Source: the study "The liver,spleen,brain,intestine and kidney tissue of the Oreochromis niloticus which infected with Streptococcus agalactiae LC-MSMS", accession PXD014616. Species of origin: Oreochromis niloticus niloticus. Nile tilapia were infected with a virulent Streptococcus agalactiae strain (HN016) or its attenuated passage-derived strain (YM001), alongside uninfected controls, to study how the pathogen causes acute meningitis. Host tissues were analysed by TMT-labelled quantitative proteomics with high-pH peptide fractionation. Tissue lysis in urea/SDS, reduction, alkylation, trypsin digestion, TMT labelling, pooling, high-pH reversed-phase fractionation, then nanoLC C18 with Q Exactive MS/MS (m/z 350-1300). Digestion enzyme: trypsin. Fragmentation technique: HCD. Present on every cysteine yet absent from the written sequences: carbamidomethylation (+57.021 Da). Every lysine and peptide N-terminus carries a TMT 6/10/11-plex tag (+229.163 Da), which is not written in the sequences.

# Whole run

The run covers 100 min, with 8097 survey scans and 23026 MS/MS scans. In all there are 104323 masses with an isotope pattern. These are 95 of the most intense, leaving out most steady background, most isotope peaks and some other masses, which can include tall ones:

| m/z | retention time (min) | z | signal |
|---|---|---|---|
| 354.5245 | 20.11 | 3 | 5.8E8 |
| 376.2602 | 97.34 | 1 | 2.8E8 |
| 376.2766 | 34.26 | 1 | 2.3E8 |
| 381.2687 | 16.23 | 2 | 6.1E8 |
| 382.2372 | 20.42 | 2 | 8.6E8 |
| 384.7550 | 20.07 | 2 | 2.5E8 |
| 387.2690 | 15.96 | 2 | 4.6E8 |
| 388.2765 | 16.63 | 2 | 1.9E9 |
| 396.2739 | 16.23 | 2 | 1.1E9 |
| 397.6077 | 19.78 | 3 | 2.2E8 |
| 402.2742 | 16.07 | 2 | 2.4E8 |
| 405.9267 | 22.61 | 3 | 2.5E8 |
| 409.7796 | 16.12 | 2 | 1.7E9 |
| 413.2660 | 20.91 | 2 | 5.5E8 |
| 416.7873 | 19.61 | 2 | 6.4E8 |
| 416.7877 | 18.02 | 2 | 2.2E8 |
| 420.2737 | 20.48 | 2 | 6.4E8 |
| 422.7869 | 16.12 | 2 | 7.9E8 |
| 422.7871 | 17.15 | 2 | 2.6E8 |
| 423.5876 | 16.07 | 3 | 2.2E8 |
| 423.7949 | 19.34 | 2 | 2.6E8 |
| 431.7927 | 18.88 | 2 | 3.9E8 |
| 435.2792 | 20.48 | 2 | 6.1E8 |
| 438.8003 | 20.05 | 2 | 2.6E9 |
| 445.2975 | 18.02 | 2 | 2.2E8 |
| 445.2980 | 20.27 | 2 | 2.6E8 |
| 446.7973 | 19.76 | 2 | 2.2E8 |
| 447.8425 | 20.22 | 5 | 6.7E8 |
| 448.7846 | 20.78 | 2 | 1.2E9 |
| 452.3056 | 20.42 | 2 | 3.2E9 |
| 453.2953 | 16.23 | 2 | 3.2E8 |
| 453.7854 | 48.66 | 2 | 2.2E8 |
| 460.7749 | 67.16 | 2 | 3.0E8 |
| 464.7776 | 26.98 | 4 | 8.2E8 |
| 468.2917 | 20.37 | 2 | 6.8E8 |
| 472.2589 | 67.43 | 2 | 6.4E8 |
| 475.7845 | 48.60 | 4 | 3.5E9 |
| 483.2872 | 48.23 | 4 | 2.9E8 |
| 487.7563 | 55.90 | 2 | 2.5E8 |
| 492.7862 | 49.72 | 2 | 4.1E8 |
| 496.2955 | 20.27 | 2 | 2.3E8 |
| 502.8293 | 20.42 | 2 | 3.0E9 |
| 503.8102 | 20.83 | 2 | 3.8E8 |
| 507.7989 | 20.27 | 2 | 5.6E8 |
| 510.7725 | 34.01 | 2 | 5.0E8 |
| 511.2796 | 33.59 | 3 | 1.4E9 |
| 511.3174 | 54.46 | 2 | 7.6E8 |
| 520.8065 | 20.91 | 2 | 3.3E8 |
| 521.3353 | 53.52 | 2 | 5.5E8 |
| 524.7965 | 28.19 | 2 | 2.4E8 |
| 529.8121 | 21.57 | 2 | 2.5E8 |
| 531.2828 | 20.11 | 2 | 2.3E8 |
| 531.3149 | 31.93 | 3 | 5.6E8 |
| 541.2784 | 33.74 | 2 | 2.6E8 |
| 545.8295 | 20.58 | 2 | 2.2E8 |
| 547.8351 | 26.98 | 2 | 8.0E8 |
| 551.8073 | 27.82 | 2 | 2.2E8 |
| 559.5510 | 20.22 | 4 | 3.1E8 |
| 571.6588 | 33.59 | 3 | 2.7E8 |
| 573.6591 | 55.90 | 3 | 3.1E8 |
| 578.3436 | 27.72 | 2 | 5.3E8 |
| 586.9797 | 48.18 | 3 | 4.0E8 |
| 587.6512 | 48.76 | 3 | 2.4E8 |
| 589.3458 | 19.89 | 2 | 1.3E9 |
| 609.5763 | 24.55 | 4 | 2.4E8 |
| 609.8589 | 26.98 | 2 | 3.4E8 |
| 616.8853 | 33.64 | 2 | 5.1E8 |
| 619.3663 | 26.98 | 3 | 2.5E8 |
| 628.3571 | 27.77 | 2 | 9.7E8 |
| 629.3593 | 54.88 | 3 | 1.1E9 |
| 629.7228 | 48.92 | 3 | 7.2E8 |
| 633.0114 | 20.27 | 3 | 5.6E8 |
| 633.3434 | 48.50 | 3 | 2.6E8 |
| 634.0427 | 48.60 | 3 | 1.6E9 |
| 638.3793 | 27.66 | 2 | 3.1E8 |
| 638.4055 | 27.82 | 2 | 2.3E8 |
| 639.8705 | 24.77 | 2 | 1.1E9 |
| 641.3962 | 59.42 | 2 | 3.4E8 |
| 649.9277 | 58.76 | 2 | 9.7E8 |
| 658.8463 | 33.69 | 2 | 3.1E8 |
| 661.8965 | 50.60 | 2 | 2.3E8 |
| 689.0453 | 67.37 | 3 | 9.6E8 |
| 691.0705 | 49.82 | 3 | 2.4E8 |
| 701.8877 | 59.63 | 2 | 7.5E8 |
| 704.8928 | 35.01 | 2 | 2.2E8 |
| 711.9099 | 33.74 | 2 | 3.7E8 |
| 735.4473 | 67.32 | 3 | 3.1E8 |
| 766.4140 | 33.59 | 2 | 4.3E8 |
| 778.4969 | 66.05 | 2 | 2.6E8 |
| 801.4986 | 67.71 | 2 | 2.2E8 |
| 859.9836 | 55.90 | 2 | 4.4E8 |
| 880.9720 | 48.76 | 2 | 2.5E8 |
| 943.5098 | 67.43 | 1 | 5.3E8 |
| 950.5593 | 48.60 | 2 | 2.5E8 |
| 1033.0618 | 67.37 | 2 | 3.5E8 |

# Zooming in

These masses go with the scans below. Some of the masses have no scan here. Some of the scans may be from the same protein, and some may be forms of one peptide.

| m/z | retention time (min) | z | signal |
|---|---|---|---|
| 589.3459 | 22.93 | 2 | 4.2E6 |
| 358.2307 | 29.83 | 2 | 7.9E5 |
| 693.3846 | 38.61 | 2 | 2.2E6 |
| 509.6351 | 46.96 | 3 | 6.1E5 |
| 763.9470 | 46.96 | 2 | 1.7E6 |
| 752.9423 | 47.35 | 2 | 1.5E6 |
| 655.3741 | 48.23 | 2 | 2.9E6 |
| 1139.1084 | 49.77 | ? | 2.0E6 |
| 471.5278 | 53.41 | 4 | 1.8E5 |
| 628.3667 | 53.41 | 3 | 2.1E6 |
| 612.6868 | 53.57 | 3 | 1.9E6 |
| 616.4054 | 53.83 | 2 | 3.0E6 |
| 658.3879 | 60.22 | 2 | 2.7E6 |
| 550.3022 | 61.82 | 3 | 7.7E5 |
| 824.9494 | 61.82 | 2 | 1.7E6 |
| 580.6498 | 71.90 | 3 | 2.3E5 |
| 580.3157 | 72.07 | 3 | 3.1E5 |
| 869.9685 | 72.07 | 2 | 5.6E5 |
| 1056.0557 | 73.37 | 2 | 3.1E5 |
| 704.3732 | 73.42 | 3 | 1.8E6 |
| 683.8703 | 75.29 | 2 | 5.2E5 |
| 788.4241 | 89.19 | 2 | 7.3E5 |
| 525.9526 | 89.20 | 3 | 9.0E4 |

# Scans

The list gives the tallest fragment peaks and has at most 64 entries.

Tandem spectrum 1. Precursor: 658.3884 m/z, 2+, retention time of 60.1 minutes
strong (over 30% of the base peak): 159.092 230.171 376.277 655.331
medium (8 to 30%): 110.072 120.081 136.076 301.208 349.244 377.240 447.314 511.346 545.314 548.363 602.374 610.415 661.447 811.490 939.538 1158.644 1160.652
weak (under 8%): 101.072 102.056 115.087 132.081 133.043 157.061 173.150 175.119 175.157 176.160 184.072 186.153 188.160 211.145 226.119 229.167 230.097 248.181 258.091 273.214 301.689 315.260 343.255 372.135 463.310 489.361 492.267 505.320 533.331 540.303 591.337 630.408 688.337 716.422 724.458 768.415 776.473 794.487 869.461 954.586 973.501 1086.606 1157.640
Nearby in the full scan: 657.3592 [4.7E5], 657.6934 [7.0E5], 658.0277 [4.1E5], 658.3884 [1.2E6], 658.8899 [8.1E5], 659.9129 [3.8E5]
Peak annotations: 120.081 is imm F, 136.076 is imm Y, 230.171 is cleaved tag, 349.244 is a1, 376.277 is y1, 377.240 is b1, 447.314 is y2, 540.303 is b2, 548.363 is y3, 655.331 is b3, 661.447 is y4, 768.415 is b4, 776.473 is y5, 869.461 is b5, 939.538 is y6
Top candidate: FYDLTAK
Chance of being right: 99%
From: Glutathione peroxidase (GPX1, A0A669DEL6)
Probable second peptide in the scan: APLVNSWPCNPEK [z=3] - 505.320 is y2, 511.346 is b3, 602.374 is y3, 610.415 is b4, 724.458 is b5, 811.490 is b6, 973.501 is y6

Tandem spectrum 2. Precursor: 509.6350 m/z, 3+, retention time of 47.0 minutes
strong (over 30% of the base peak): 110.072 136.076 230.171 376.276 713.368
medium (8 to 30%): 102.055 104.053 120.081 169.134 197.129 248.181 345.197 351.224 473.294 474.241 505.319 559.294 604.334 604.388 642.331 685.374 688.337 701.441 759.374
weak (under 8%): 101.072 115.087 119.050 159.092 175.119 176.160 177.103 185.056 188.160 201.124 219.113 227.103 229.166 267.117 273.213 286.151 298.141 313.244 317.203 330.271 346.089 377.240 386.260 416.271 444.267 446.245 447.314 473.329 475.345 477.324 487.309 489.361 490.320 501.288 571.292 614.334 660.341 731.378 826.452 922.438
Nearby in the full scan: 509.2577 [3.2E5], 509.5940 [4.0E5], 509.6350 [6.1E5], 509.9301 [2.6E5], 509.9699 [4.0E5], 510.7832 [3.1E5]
Peak annotations: 102.055 is imm E, 230.171 is cleaved tag, 298.141 is int. EPA, 317.203 is a1, 345.197 is b1, 351.224 is y4++, 376.276 is y1, 446.245 is a2, 474.241 is b2, 487.309 is y2-H2O, 505.319 is y2, 571.292 is b3, 604.388 is y3, 614.334 is a4, 642.331 is b4, 685.374 is a5, 701.441 is y4, 713.368 is b5, 826.452 is b6
Top candidate: DEPAAIPVEK
Chance of being right: 99%
From: C2H2-type domain-containing protein (LOC102080177, A0A669C941)

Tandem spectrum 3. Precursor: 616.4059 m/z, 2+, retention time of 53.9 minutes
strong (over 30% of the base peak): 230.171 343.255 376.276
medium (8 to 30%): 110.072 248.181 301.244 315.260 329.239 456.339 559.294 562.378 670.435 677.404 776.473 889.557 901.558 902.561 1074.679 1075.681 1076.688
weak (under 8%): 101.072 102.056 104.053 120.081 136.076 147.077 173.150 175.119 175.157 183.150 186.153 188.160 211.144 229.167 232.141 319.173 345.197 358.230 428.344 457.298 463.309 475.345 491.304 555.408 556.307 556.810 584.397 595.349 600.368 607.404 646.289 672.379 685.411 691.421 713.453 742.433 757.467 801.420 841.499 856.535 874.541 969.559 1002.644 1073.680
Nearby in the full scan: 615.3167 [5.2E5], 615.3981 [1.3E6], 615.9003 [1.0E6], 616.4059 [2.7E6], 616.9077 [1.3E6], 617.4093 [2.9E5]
Peak annotations: 230.171 is cleaved tag, 315.260 is a1, 343.255 is b1, 376.276 is y1, 428.344 is a2, 456.339 is b2, 475.345 is y2, 555.408 is b3, 562.378 is y3, 607.404 is precursor-H2O++, 670.435 is b4, 677.404 is y4, 757.467 is b5, 776.473 is y5, 856.535 is b6, 889.557 is y6
Top candidate: LIVDSVK
Chance of being right: 99%
From: RAD21 cohesin complex component b (RAD21, I3K7B5)

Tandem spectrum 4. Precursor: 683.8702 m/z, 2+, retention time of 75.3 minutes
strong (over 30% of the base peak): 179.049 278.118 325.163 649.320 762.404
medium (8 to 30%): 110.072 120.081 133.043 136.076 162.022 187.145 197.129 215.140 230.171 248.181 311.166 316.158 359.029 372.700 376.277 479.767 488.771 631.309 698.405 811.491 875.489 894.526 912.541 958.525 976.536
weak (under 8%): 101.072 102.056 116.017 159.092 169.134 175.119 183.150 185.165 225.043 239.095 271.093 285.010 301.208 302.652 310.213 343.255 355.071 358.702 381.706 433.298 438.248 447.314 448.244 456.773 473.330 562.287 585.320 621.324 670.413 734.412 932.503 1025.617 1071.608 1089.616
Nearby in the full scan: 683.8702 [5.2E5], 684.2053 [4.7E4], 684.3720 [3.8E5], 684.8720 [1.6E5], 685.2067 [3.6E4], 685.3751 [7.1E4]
Peak annotations: 133.043 is imm C(cam), 179.049 is y1, 187.145 is int. IT-CO, 197.129 is int. IT-H2O, 215.140 is int. IT, 230.171 is cleaved tag, 278.118 is y2, 301.208 is b1, 448.244 is b2, 562.287 is b3, 585.320 is b4-CH4SO, 621.324 is a4, 631.309 is b4-H2O, 649.320 is b4, 698.405 is b5-CH4SO, 734.412 is a5, 762.404 is b5, 811.491 is b6-CH4SO, 875.489 is b6, 912.541 is b7-CH4SO, 958.525 is b7-H2O, 976.536 is b7, 1025.617 is b8-CH4SO, 1071.608 is b8-H2O, 1089.616 is b8
Top candidate: AM[Oxidation]NSLITLVC
Chance of being right: 99%
From: Gamma-interferon-inducible lysosomal thiol reductase (A0A088PYZ7)

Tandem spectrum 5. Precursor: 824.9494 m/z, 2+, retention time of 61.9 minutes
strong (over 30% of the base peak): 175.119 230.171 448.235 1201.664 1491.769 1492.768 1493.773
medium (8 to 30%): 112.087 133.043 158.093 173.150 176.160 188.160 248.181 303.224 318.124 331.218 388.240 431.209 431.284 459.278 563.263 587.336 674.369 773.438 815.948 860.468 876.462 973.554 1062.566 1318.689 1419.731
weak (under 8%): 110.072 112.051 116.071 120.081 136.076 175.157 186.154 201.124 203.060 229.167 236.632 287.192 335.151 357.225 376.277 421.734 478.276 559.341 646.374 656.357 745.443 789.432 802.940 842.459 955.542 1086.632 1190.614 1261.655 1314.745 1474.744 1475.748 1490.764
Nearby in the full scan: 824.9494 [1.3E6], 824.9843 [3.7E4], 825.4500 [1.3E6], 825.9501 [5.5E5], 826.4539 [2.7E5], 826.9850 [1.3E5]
Peak annotations: 112.087 is imm R-NH3, 133.043 is imm C(cam), 158.093 is y1-NH3, 175.119 is y1, 201.124 is int. SL, 230.171 is cleaved tag, 303.224 is a1, 318.124 is y2-NH3, 331.218 is b1, 335.151 is y2, 388.240 is b2, 431.209 is y3-NH3, 431.284 is a3, 448.235 is y3, 459.278 is b3, 559.341 is a4, 563.263 is y4, 587.336 is b4, 646.374 is a5, 656.357 is b5-H2O, 674.369 is b5, 745.443 is a6, 773.438 is b6, 789.432 is y6, 815.948 is precursor-H2O++, 842.459 is b7-H2O, 860.468 is b7, 876.462 is y7, 955.542 is b8-H2O, 973.554 is b8, 1062.566 is y9, 1086.632 is b9, 1190.614 is y10, 1201.664 is b10, 1261.655 is y11, 1314.745 is b11, 1318.689 is y12
Top candidate: TGAQSVSLLDLCR
Chance of being right: 99%
From: RAD21 cohesin complex component b (RAD21, I3K7B5)

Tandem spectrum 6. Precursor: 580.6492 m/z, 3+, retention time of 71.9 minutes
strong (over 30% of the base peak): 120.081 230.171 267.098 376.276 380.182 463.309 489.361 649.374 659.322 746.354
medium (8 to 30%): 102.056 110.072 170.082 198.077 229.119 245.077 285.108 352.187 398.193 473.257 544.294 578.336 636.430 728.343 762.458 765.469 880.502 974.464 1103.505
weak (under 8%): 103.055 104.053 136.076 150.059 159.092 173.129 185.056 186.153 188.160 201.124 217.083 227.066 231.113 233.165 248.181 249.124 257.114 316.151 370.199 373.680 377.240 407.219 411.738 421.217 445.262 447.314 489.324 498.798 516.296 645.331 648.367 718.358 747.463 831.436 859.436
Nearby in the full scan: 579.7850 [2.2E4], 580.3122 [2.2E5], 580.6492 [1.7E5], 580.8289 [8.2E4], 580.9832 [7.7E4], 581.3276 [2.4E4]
Peak annotations: 102.056 is imm E, 120.081 is imm F, 173.129 is int. SL-CO, 201.124 is int. SL, 217.083 is int. DE-CO, 227.066 is int. DE-H2O, 229.119 is int. LD, 230.171 is cleaved tag, 245.077 is int. DE, 316.151 is int. DSL, 376.276 is y1, 445.262 is a3, 473.257 is b3, 489.361 is y2, 516.296 is a4, 544.294 is b4, 636.430 is y3, 659.322 is b5, 718.358 is y11-NH3++, 728.343 is b6-H2O, 746.354 is b6, 747.463 is y4-H2O, 765.469 is y4, 859.436 is b7, 880.502 is y5, 974.464 is b8, 1103.505 is b9
Top candidate: GGEADSLDEFLK as its M+1 isotope
Chance of being right: 99%
From: RAD21 cohesin complex component b (RAD21, I3K7B5)

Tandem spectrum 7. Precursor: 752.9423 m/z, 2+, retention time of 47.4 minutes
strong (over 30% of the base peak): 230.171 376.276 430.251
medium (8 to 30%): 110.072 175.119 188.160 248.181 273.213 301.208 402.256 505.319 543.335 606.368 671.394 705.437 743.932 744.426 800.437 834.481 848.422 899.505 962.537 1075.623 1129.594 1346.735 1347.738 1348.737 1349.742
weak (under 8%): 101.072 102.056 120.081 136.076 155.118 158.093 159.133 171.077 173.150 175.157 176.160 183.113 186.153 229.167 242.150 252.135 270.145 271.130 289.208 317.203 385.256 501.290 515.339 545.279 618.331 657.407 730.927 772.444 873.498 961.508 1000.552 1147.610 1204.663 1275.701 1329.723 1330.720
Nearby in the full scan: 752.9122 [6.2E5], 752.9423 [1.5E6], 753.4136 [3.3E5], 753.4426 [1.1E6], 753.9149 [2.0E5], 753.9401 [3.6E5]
Peak annotations: 101.072 is imm Q, 102.056 is imm E, 230.171 is cleaved tag, 242.150 is int. LQ, 273.213 is a1, 301.208 is b1, 376.276 is y1, 402.256 is a2, 430.251 is b2, 505.319 is y2, 515.339 is a3, 543.335 is b3, 606.368 is y3, 671.394 is b4, 705.437 is y4, 743.932 is precursor-H2O++, 744.426 is precursor-NH3++, 772.444 is a5, 800.437 is b5, 834.481 is y5, 899.505 is b6, 962.537 is y6, 1000.552 is b7, 1075.623 is y7, 1129.594 is b8, 1204.663 is y8
Top candidate: AELQEVTEK
Chance of being right: 90%
From: Si:ch211-1a19.3 (si:ch211-1a19.3, A0A669EBW2)
Probable second peptide in the scan: STAETELQQLR [z=2] - 175.119 is y1, 618.331 is b4, 657.407 is y5, 848.422 is b6, 961.508 is b7

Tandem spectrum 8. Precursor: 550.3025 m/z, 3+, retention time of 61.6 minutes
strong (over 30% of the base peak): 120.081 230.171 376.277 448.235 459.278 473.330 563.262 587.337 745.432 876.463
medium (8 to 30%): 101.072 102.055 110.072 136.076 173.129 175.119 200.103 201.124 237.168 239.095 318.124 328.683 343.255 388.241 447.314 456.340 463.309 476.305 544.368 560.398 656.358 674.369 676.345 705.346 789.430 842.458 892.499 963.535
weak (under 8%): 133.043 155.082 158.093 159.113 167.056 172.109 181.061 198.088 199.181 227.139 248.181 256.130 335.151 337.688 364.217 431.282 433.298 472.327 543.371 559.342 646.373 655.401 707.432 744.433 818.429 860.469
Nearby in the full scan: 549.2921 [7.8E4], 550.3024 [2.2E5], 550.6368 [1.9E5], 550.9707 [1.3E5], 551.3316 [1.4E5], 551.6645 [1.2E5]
The same neutral mass as scan 5, in a different charge state and at about the same time. The peaks in common include that scan's b5, b7, y1, y2, y3, y4, y6 and y7.
Peak annotations: 101.072 is imm Q, 133.043 is imm C(cam), 158.093 is y1-NH3, 175.119 is y1, 230.171 is cleaved tag, 318.124 is y2-NH3, 335.151 is y2, 388.241 is b2, 431.282 is a3, 448.235 is y3, 459.278 is b3, 559.342 is a4, 563.262 is y4, 587.337 is b4, 646.373 is a5, 656.358 is b5-H2O, 674.369 is b5, 676.345 is y5, 789.430 is y6, 842.458 is b7-H2O, 860.469 is b7, 876.463 is y7
Top candidate: TGAQSVSLLDLCR
Chance of being right: 99%
From: RAD21 cohesin complex component b (RAD21, I3K7B5)

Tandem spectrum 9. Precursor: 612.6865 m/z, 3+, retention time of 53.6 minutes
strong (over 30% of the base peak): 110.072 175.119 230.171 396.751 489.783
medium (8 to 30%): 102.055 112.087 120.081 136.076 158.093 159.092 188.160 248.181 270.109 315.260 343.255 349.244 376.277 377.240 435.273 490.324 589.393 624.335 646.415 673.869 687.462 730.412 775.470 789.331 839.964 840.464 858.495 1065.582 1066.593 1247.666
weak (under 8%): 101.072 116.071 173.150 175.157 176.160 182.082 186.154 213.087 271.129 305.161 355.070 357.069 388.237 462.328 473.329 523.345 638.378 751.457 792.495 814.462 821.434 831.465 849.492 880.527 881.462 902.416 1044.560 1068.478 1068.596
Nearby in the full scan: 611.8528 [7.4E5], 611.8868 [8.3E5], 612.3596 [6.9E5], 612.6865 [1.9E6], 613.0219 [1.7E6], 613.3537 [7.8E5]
Peak annotations: 102.055 is imm E, 112.087 is imm R-NH3, 120.081 is imm F, 136.076 is imm Y, 158.093 is y1-NH3, 175.119 is y1, 213.087 is int. PD, 230.171 is cleaved tag, 270.109 is int. GPD, 349.244 is a1, 377.240 is b1, 388.237 is y4-NH3++, 396.751 is y4++, 462.328 is a2, 489.783 is y6++, 490.324 is b2, 589.393 is b3, 624.335 is y9++, 646.415 is b4, 673.869 is y10++, 730.412 is y11++, 775.470 is y4-NH3, 792.495 is y4, 831.465 is b11++, 858.495 is b6, 1044.560 is b8, 1247.666 is y9
Top candidate: FLVGPDGEPYKR
Chance of being right: 99%
From: Glutathione peroxidase (GPX1, A0A669DEL6)

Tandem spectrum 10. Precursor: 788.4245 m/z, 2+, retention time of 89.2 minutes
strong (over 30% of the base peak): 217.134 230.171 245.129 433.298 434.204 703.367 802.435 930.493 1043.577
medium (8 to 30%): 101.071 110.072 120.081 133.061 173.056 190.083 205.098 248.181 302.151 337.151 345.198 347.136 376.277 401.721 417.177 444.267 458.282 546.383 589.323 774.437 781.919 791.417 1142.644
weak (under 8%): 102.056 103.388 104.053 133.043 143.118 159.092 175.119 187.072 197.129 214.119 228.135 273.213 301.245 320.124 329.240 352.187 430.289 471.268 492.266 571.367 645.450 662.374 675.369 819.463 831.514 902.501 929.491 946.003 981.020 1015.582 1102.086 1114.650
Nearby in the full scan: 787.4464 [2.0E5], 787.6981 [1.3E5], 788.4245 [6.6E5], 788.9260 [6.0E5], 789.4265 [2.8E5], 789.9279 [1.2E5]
Peak annotations: 101.071 is imm Q, 104.053 is imm M, 120.081 is imm F, 133.061 is y1, 173.056 is y2-NH3, 190.083 is y2, 197.129 is int. VP, 205.098 is int. FG, 214.119 is int. NV, 217.134 is int. PF-CO, 228.135 is int. VQ, 230.171 is cleaved tag, 245.129 is int. PF, 302.151 is int. PFG, 320.124 is y3-NH3, 337.151 is y3, 345.198 is b1, 417.177 is y4-NH3, 430.289 is a2, 434.204 is y4, 458.282 is b2, 589.323 is b3, 675.369 is a4, 703.367 is b4, 774.437 is a5, 802.435 is b5, 902.501 is a6, 930.493 is b6, 1015.582 is a7, 1043.577 is b7, 1114.650 is a8, 1142.644 is b8
Top candidate: DIMNVQLVPFGN
Chance of being right: 99%
From: Gamma-interferon-inducible lysosomal thiol reductase (A0A088PYZ7)

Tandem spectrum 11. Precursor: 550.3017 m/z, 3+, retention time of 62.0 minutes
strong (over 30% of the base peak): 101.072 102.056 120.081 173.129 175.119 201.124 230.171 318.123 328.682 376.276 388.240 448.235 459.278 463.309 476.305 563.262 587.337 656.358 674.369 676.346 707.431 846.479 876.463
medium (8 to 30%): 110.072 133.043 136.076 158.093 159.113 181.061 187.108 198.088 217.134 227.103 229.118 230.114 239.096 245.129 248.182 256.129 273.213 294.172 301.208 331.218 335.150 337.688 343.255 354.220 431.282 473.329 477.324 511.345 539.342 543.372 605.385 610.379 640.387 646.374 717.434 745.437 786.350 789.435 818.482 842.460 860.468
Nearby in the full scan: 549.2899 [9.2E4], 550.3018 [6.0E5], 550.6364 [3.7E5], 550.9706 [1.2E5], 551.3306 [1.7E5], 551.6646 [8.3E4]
The same neutral mass as scan 5, at another charge and at about the same time. Recurring here: scan 5's b5, b7, y1, y2, y3, y4, y6 and y7.
Peak annotations: 101.072 is imm Q, 133.043 is imm C(cam), 158.093 is y1-NH3, 159.113 is int. SV-CO, 173.129 is int. SL-CO, 175.119 is y1, 187.108 is int. SV, 201.124 is int. SL, 229.118 is int. LD, 230.171 is cleaved tag, 318.123 is y2-NH3, 331.218 is b1, 335.150 is y2, 388.240 is b2, 431.282 is a3, 448.235 is y3, 459.278 is b3, 563.262 is y4, 587.337 is b4, 646.374 is a5, 656.358 is b5-H2O, 674.369 is b5, 676.346 is y5, 789.435 is y6, 842.460 is b7-H2O, 860.468 is b7, 876.463 is y7
Top candidate: TGAQSVSLLDLCR
Chance of being right: 99%
From: RAD21 cohesin complex component b (RAD21, I3K7B5)

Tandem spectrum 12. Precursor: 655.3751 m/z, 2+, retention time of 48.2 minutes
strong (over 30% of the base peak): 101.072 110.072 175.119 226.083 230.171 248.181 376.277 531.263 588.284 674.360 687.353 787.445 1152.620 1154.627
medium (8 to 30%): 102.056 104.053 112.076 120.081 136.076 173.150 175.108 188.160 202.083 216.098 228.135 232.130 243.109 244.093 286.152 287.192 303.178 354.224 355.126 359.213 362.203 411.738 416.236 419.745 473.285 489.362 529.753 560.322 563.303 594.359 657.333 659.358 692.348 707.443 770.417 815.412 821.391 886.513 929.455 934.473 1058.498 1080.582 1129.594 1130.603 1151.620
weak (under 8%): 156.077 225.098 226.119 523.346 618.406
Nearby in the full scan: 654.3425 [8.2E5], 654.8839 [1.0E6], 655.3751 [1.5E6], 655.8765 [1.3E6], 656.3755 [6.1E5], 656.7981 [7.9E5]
Peak annotations: 102.056 is imm E, 120.081 is imm F, 230.171 is cleaved tag, 287.192 is b1, 376.277 is y1, 489.362 is y2, 563.303 is b3, 618.406 is y3, 692.348 is b4, 821.391 is b5, 934.473 is b6
Top candidate: GFEEEIK
Chance of being right: 45%
Not ruled out: GFEEELK (45%)
I/L variants: identical fragment masses.
From: ATP-dependent RNA helicase (DDX18, I3JM49)

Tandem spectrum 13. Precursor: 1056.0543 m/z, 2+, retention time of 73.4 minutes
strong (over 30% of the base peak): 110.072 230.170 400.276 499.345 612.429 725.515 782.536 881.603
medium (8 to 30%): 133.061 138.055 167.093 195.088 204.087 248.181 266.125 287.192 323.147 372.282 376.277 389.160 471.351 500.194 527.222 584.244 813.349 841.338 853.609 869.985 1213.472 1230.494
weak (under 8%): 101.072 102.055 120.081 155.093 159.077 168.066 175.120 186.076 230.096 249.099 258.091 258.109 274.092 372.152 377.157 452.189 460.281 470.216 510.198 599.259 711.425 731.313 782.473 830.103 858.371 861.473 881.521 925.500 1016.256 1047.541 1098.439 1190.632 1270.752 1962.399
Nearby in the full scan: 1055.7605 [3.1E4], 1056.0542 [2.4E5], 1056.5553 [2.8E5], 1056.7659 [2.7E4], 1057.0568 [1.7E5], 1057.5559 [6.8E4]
Peak annotations: 101.072 is imm Q, 102.055 is imm E, 110.072 is imm H, 120.081 is imm F, 133.061 is y1, 167.093 is int. GH-CO, 195.088 is int. GH, 230.096 is int. PC-CO, 230.170 is cleaved tag, 258.091 is int. PC, 258.109 is int. QE, 266.125 is int. HQ, 287.192 is b1, 323.147 is int. GHQ, 372.152 is y3-H2O, 372.282 is a2, 400.276 is b2, 452.189 is int. GHQE, 470.216 is int. QFGH, 471.351 is a3, 499.345 is b3, 500.194 is int. PCNQ, 510.198 is y4-NH3, 527.222 is y4, 584.244 is y5, 612.429 is b4, 725.515 is b5, 731.313 is y6, 782.536 is b6, 853.609 is a7, 861.473 is b14++, 881.603 is b7, 925.500 is b15++, 1047.541 is precursor-NH3++, 1213.472 is y10-NH3, 1230.494 is y10
Top candidate: GLVILGVPCNQFGHQEN
Chance of being right: 99%
From: Glutathione peroxidase (GPX1, A0A669DEL6)

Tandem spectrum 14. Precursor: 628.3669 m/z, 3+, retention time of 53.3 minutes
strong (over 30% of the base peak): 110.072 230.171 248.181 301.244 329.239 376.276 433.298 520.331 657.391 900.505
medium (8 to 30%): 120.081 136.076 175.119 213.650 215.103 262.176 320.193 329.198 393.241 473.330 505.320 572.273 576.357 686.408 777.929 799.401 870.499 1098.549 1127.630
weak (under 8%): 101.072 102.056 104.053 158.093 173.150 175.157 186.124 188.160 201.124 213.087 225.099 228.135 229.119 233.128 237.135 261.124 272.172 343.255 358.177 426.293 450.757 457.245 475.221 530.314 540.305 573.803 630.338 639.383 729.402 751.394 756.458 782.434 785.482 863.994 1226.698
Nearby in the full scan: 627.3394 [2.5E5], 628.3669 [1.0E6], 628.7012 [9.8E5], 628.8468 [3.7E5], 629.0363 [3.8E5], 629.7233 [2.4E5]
Peak annotations: 110.072 is imm H, 136.076 is imm Y, 201.124 is int. DL-CO, 215.103 is int. VD, 225.099 is int. HS, 228.135 is int. LN, 229.119 is int. DL, 230.171 is cleaved tag, 233.128 is int. PY-CO, 237.135 is int. VH, 261.124 is int. PY, 301.244 is a1, 320.193 is y4-H2O++, 329.198 is y4++, 329.239 is b1, 358.177 is int. PPY, 376.276 is y1, 426.293 is b2, 433.298 is y2, 457.245 is int. PPYV, 475.221 is int. PYVD, 520.331 is y3, 572.273 is int. PPYVD, 639.383 is y4-H2O, 657.391 is y4, 686.408 is b4, 729.402 is y11++, 756.458 is y5, 777.929 is y12++, 785.482 is b5, 870.499 is y6, 900.505 is b6, 1127.630 is b8, 1226.698 is b9
Top candidate: VPPYVDLNVHSGK
Chance of being right: 99%
From: ATP-dependent RNA helicase (DDX18, I3JM49)

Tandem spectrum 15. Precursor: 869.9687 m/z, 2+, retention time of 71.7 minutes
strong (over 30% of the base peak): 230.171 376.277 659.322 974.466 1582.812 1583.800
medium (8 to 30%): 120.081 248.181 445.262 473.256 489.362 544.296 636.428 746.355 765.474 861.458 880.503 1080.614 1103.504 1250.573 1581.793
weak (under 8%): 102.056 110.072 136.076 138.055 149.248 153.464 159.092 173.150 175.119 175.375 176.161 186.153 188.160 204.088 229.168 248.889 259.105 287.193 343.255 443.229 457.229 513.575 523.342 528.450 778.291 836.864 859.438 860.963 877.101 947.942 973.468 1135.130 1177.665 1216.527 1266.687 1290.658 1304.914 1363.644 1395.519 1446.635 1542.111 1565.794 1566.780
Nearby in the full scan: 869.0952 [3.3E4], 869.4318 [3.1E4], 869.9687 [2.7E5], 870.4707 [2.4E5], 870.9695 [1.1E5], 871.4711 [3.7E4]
Peak annotations: 102.056 is imm E, 120.081 is imm F, 230.171 is cleaved tag, 287.193 is b1, 376.277 is y1, 445.262 is a3, 473.256 is b3, 489.362 is y2, 544.296 is b4, 636.428 is y3, 659.322 is b5, 746.355 is b6, 765.474 is y4, 859.438 is b7, 860.963 is precursor-H2O++, 861.458 is precursor-NH3++, 880.503 is y5, 974.466 is b8, 1080.614 is y7, 1103.504 is b9, 1250.573 is b10, 1266.687 is y9
Top candidate: GGEADSLDEFLK
Chance of being right: 99%
From: RAD21 cohesin complex component b (RAD21, I3K7B5)

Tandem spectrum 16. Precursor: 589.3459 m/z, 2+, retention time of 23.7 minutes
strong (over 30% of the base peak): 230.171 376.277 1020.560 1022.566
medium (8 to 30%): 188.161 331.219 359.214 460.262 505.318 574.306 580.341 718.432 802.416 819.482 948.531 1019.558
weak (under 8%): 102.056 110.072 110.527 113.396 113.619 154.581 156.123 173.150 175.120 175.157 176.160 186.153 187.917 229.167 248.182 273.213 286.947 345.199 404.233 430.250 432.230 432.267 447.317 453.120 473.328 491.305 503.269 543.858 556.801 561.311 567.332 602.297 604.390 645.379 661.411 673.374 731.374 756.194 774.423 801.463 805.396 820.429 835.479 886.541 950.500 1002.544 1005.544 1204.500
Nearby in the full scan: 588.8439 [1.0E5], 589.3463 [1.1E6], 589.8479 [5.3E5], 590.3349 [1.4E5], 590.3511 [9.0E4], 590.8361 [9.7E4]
Peak annotations: 102.056 is imm E, 230.171 is cleaved tag, 331.219 is a1, 359.214 is b1, 376.277 is y1, 432.267 is a2, 460.262 is b2, 505.318 is y2, 574.306 is b4, 580.341 is precursor-H2O++, 604.390 is y3, 645.379 is a5, 661.411 is y4, 673.374 is b5, 718.432 is y5, 774.423 is a6, 801.463 is y6-H2O, 802.416 is b6, 819.482 is y6
Top candidate: ETGGVEK
Chance of being right: 99%
From: RAD21 cohesin complex component b (RAD21, I3K7B5)

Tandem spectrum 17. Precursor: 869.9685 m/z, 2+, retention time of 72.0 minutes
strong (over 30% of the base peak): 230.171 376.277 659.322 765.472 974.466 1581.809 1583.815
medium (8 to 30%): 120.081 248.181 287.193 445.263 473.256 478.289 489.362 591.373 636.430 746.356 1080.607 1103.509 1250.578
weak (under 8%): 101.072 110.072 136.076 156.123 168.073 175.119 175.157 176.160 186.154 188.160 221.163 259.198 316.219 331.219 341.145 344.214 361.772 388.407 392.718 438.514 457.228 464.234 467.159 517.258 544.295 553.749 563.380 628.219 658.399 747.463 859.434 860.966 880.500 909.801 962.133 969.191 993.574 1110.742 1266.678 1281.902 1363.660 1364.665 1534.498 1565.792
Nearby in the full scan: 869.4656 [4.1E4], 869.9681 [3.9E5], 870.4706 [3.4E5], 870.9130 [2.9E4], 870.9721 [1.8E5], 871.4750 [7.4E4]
The same precursor as scan 15 and at about the same time. Shared peaks include scan 15's b9, b10, y1, y2, y3, y4, y5 and y9.
Peak annotations: 120.081 is imm F, 230.171 is cleaved tag, 259.198 is a1, 287.193 is b1, 316.219 is a2, 344.214 is b2, 376.277 is y1, 445.263 is a3, 473.256 is b3, 489.362 is y2, 544.295 is b4, 636.430 is y3, 659.322 is b5, 746.356 is b6, 747.463 is y4-H2O, 765.472 is y4, 859.434 is b7, 860.966 is precursor-H2O++, 880.500 is y5, 974.466 is b8, 1103.509 is b9, 1250.578 is b10, 1266.678 is y9, 1363.660 is b11, 1364.665 is b11 isotope
Top candidate: GGEADSLDEFLK
Chance of being right: 99%
From: RAD21 cohesin complex component b (RAD21, I3K7B5)

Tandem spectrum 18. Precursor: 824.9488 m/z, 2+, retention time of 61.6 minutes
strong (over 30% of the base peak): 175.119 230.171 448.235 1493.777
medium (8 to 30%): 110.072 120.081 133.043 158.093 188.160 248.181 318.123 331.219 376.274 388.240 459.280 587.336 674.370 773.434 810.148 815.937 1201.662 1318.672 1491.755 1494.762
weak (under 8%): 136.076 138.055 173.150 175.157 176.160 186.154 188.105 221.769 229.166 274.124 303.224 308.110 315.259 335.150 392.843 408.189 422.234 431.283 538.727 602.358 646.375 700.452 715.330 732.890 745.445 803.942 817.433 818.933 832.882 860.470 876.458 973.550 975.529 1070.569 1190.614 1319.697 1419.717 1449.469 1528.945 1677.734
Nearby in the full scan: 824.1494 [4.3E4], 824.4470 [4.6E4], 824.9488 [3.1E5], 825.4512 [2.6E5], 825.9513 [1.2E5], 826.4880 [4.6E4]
Same neutral mass as scan 11, in a different charge state and at about the same time. Recurring here: that scan's b3, b4, b5, b7, y1, y2, y3 and y7.
Peak annotations: 133.043 is imm C(cam), 158.093 is y1-NH3, 175.119 is y1, 230.171 is cleaved tag, 274.124 is int. LC, 303.224 is a1, 318.123 is y2-NH3, 331.219 is b1, 335.150 is y2, 388.240 is b2, 431.283 is a3, 448.235 is y3, 459.280 is b3, 587.336 is b4, 646.375 is a5, 674.370 is b5, 745.445 is a6, 773.434 is b6, 815.937 is precursor-H2O++, 860.470 is b7, 876.458 is y7, 973.550 is b8, 975.529 is y8, 1190.614 is y10, 1201.662 is b10, 1318.672 is y12
Top candidate: TGAQSVSLLDLCR
Chance of being right: 99%
From: RAD21 cohesin complex component b (RAD21, I3K7B5)

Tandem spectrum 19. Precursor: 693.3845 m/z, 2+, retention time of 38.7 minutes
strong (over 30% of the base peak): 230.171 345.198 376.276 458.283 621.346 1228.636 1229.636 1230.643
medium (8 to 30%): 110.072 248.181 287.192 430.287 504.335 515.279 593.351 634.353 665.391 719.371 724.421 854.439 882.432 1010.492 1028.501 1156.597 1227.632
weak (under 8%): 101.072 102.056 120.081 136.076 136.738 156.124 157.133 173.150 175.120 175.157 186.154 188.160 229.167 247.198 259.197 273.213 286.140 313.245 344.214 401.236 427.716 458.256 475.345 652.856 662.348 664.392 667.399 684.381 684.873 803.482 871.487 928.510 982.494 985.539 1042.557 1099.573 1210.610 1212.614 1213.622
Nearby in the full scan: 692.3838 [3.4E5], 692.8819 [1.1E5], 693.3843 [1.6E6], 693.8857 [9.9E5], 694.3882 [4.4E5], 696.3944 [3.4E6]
Peak annotations: 101.072 is imm Q, 120.081 is imm F, 136.076 is imm Y, 230.171 is cleaved tag, 259.197 is a1, 287.192 is b1, 344.214 is b2, 376.276 is y1, 401.236 is b3, 458.256 is b4, 504.335 is y2, 515.279 is b5, 634.353 is a6, 662.348 is b6, 667.399 is y3, 684.381 is precursor-H2O++, 684.873 is precursor-NH3++, 719.371 is b7, 724.421 is y4, 854.439 is a8, 871.487 is y5, 882.432 is b8, 928.510 is y6, 982.494 is a9, 985.539 is y7, 1010.492 is b9, 1042.557 is y8, 1099.573 is y9
Top candidate: GGGGGFGYQK
Chance of being right: 99%
From: ATP-dependent RNA helicase (DDX18, I3JM49)

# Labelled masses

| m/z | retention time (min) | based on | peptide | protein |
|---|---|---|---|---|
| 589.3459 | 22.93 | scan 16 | ETGGVEK | RAD21 |
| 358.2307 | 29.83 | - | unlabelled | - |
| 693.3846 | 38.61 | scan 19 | GGGGGFGYQK | DDX18 |
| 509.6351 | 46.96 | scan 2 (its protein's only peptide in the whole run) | DEPAAIPVEK | C2H2-type domain-containing protein (A0A669C941) (rests on one peptide) |
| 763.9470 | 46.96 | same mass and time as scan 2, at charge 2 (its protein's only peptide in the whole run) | DEPAAIPVEK | C2H2-type domain-containing protein (A0A669C941) (rests on one peptide) |
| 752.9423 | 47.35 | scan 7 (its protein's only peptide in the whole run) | AELQEVTEK | si:ch211-1a19.3 (rests on one peptide) |
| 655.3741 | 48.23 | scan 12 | GFEEEIK (I or L uncertain) | DDX18 |
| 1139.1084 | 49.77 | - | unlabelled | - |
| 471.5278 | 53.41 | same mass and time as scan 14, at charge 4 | VPPYVDLNVHSGK | DDX18 |
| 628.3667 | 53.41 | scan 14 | VPPYVDLNVHSGK | DDX18 |
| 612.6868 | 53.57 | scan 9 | FLVGPDGEPYKR | GPX1 |
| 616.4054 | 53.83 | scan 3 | LIVDSVK | RAD21 |
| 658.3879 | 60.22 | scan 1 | FYDLTAK | GPX1 |
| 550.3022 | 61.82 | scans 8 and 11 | TGAQSVSLLDLCR | RAD21 |
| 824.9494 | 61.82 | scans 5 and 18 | TGAQSVSLLDLCR | RAD21 |
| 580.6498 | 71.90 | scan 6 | GGEADSLDEFLK as its M+1 isotope | RAD21 |
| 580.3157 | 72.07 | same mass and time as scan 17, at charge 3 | GGEADSLDEFLK | RAD21 |
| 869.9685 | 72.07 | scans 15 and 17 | GGEADSLDEFLK | RAD21 |
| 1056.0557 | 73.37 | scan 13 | GLVILGVPCNQFGHQEN | GPX1 |
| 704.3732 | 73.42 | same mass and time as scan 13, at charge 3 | GLVILGVPCNQFGHQEN | GPX1 |
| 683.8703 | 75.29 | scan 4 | AM[Oxidation]NSLITLVC | Gamma-interferon-inducible lysosomal thiol reductase (A0A088PYZ7) |
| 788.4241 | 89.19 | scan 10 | DIMNVQLVPFGN | Gamma-interferon-inducible lysosomal thiol reductase (A0A088PYZ7) |
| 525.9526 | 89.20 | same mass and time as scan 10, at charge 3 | DIMNVQLVPFGN | Gamma-interferon-inducible lysosomal thiol reductase (A0A088PYZ7) |

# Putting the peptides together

- Scans 1, 9 and 13: 3 peptides of Glutathione peroxidase (GPX1, A0A669DEL6). These scans cover residues 8-14, 61-77 and 158-169 of its 191 residues.
- Scans 3, 5, 6, 8, 11, 15, 16, 17 and 18: 4 peptides of RAD21 cohesin complex component b (RAD21, I3K7B5). These scans cover residues 326-332, 367-373, 409-420 and 592-604 of its 649 residues.
- Scans 4 and 10: 2 peptides of Gamma-interferon-inducible lysosomal thiol reductase (A0A088PYZ7). These scans cover residues 90-101 and 218-227 of its 252 residues.
- Scans 12, 14 and 19: 3 peptides of ATP-dependent RNA helicase (DDX18, I3JM49). These scans cover residues 327-333, 602-614 and 622-631 of its 656 residues.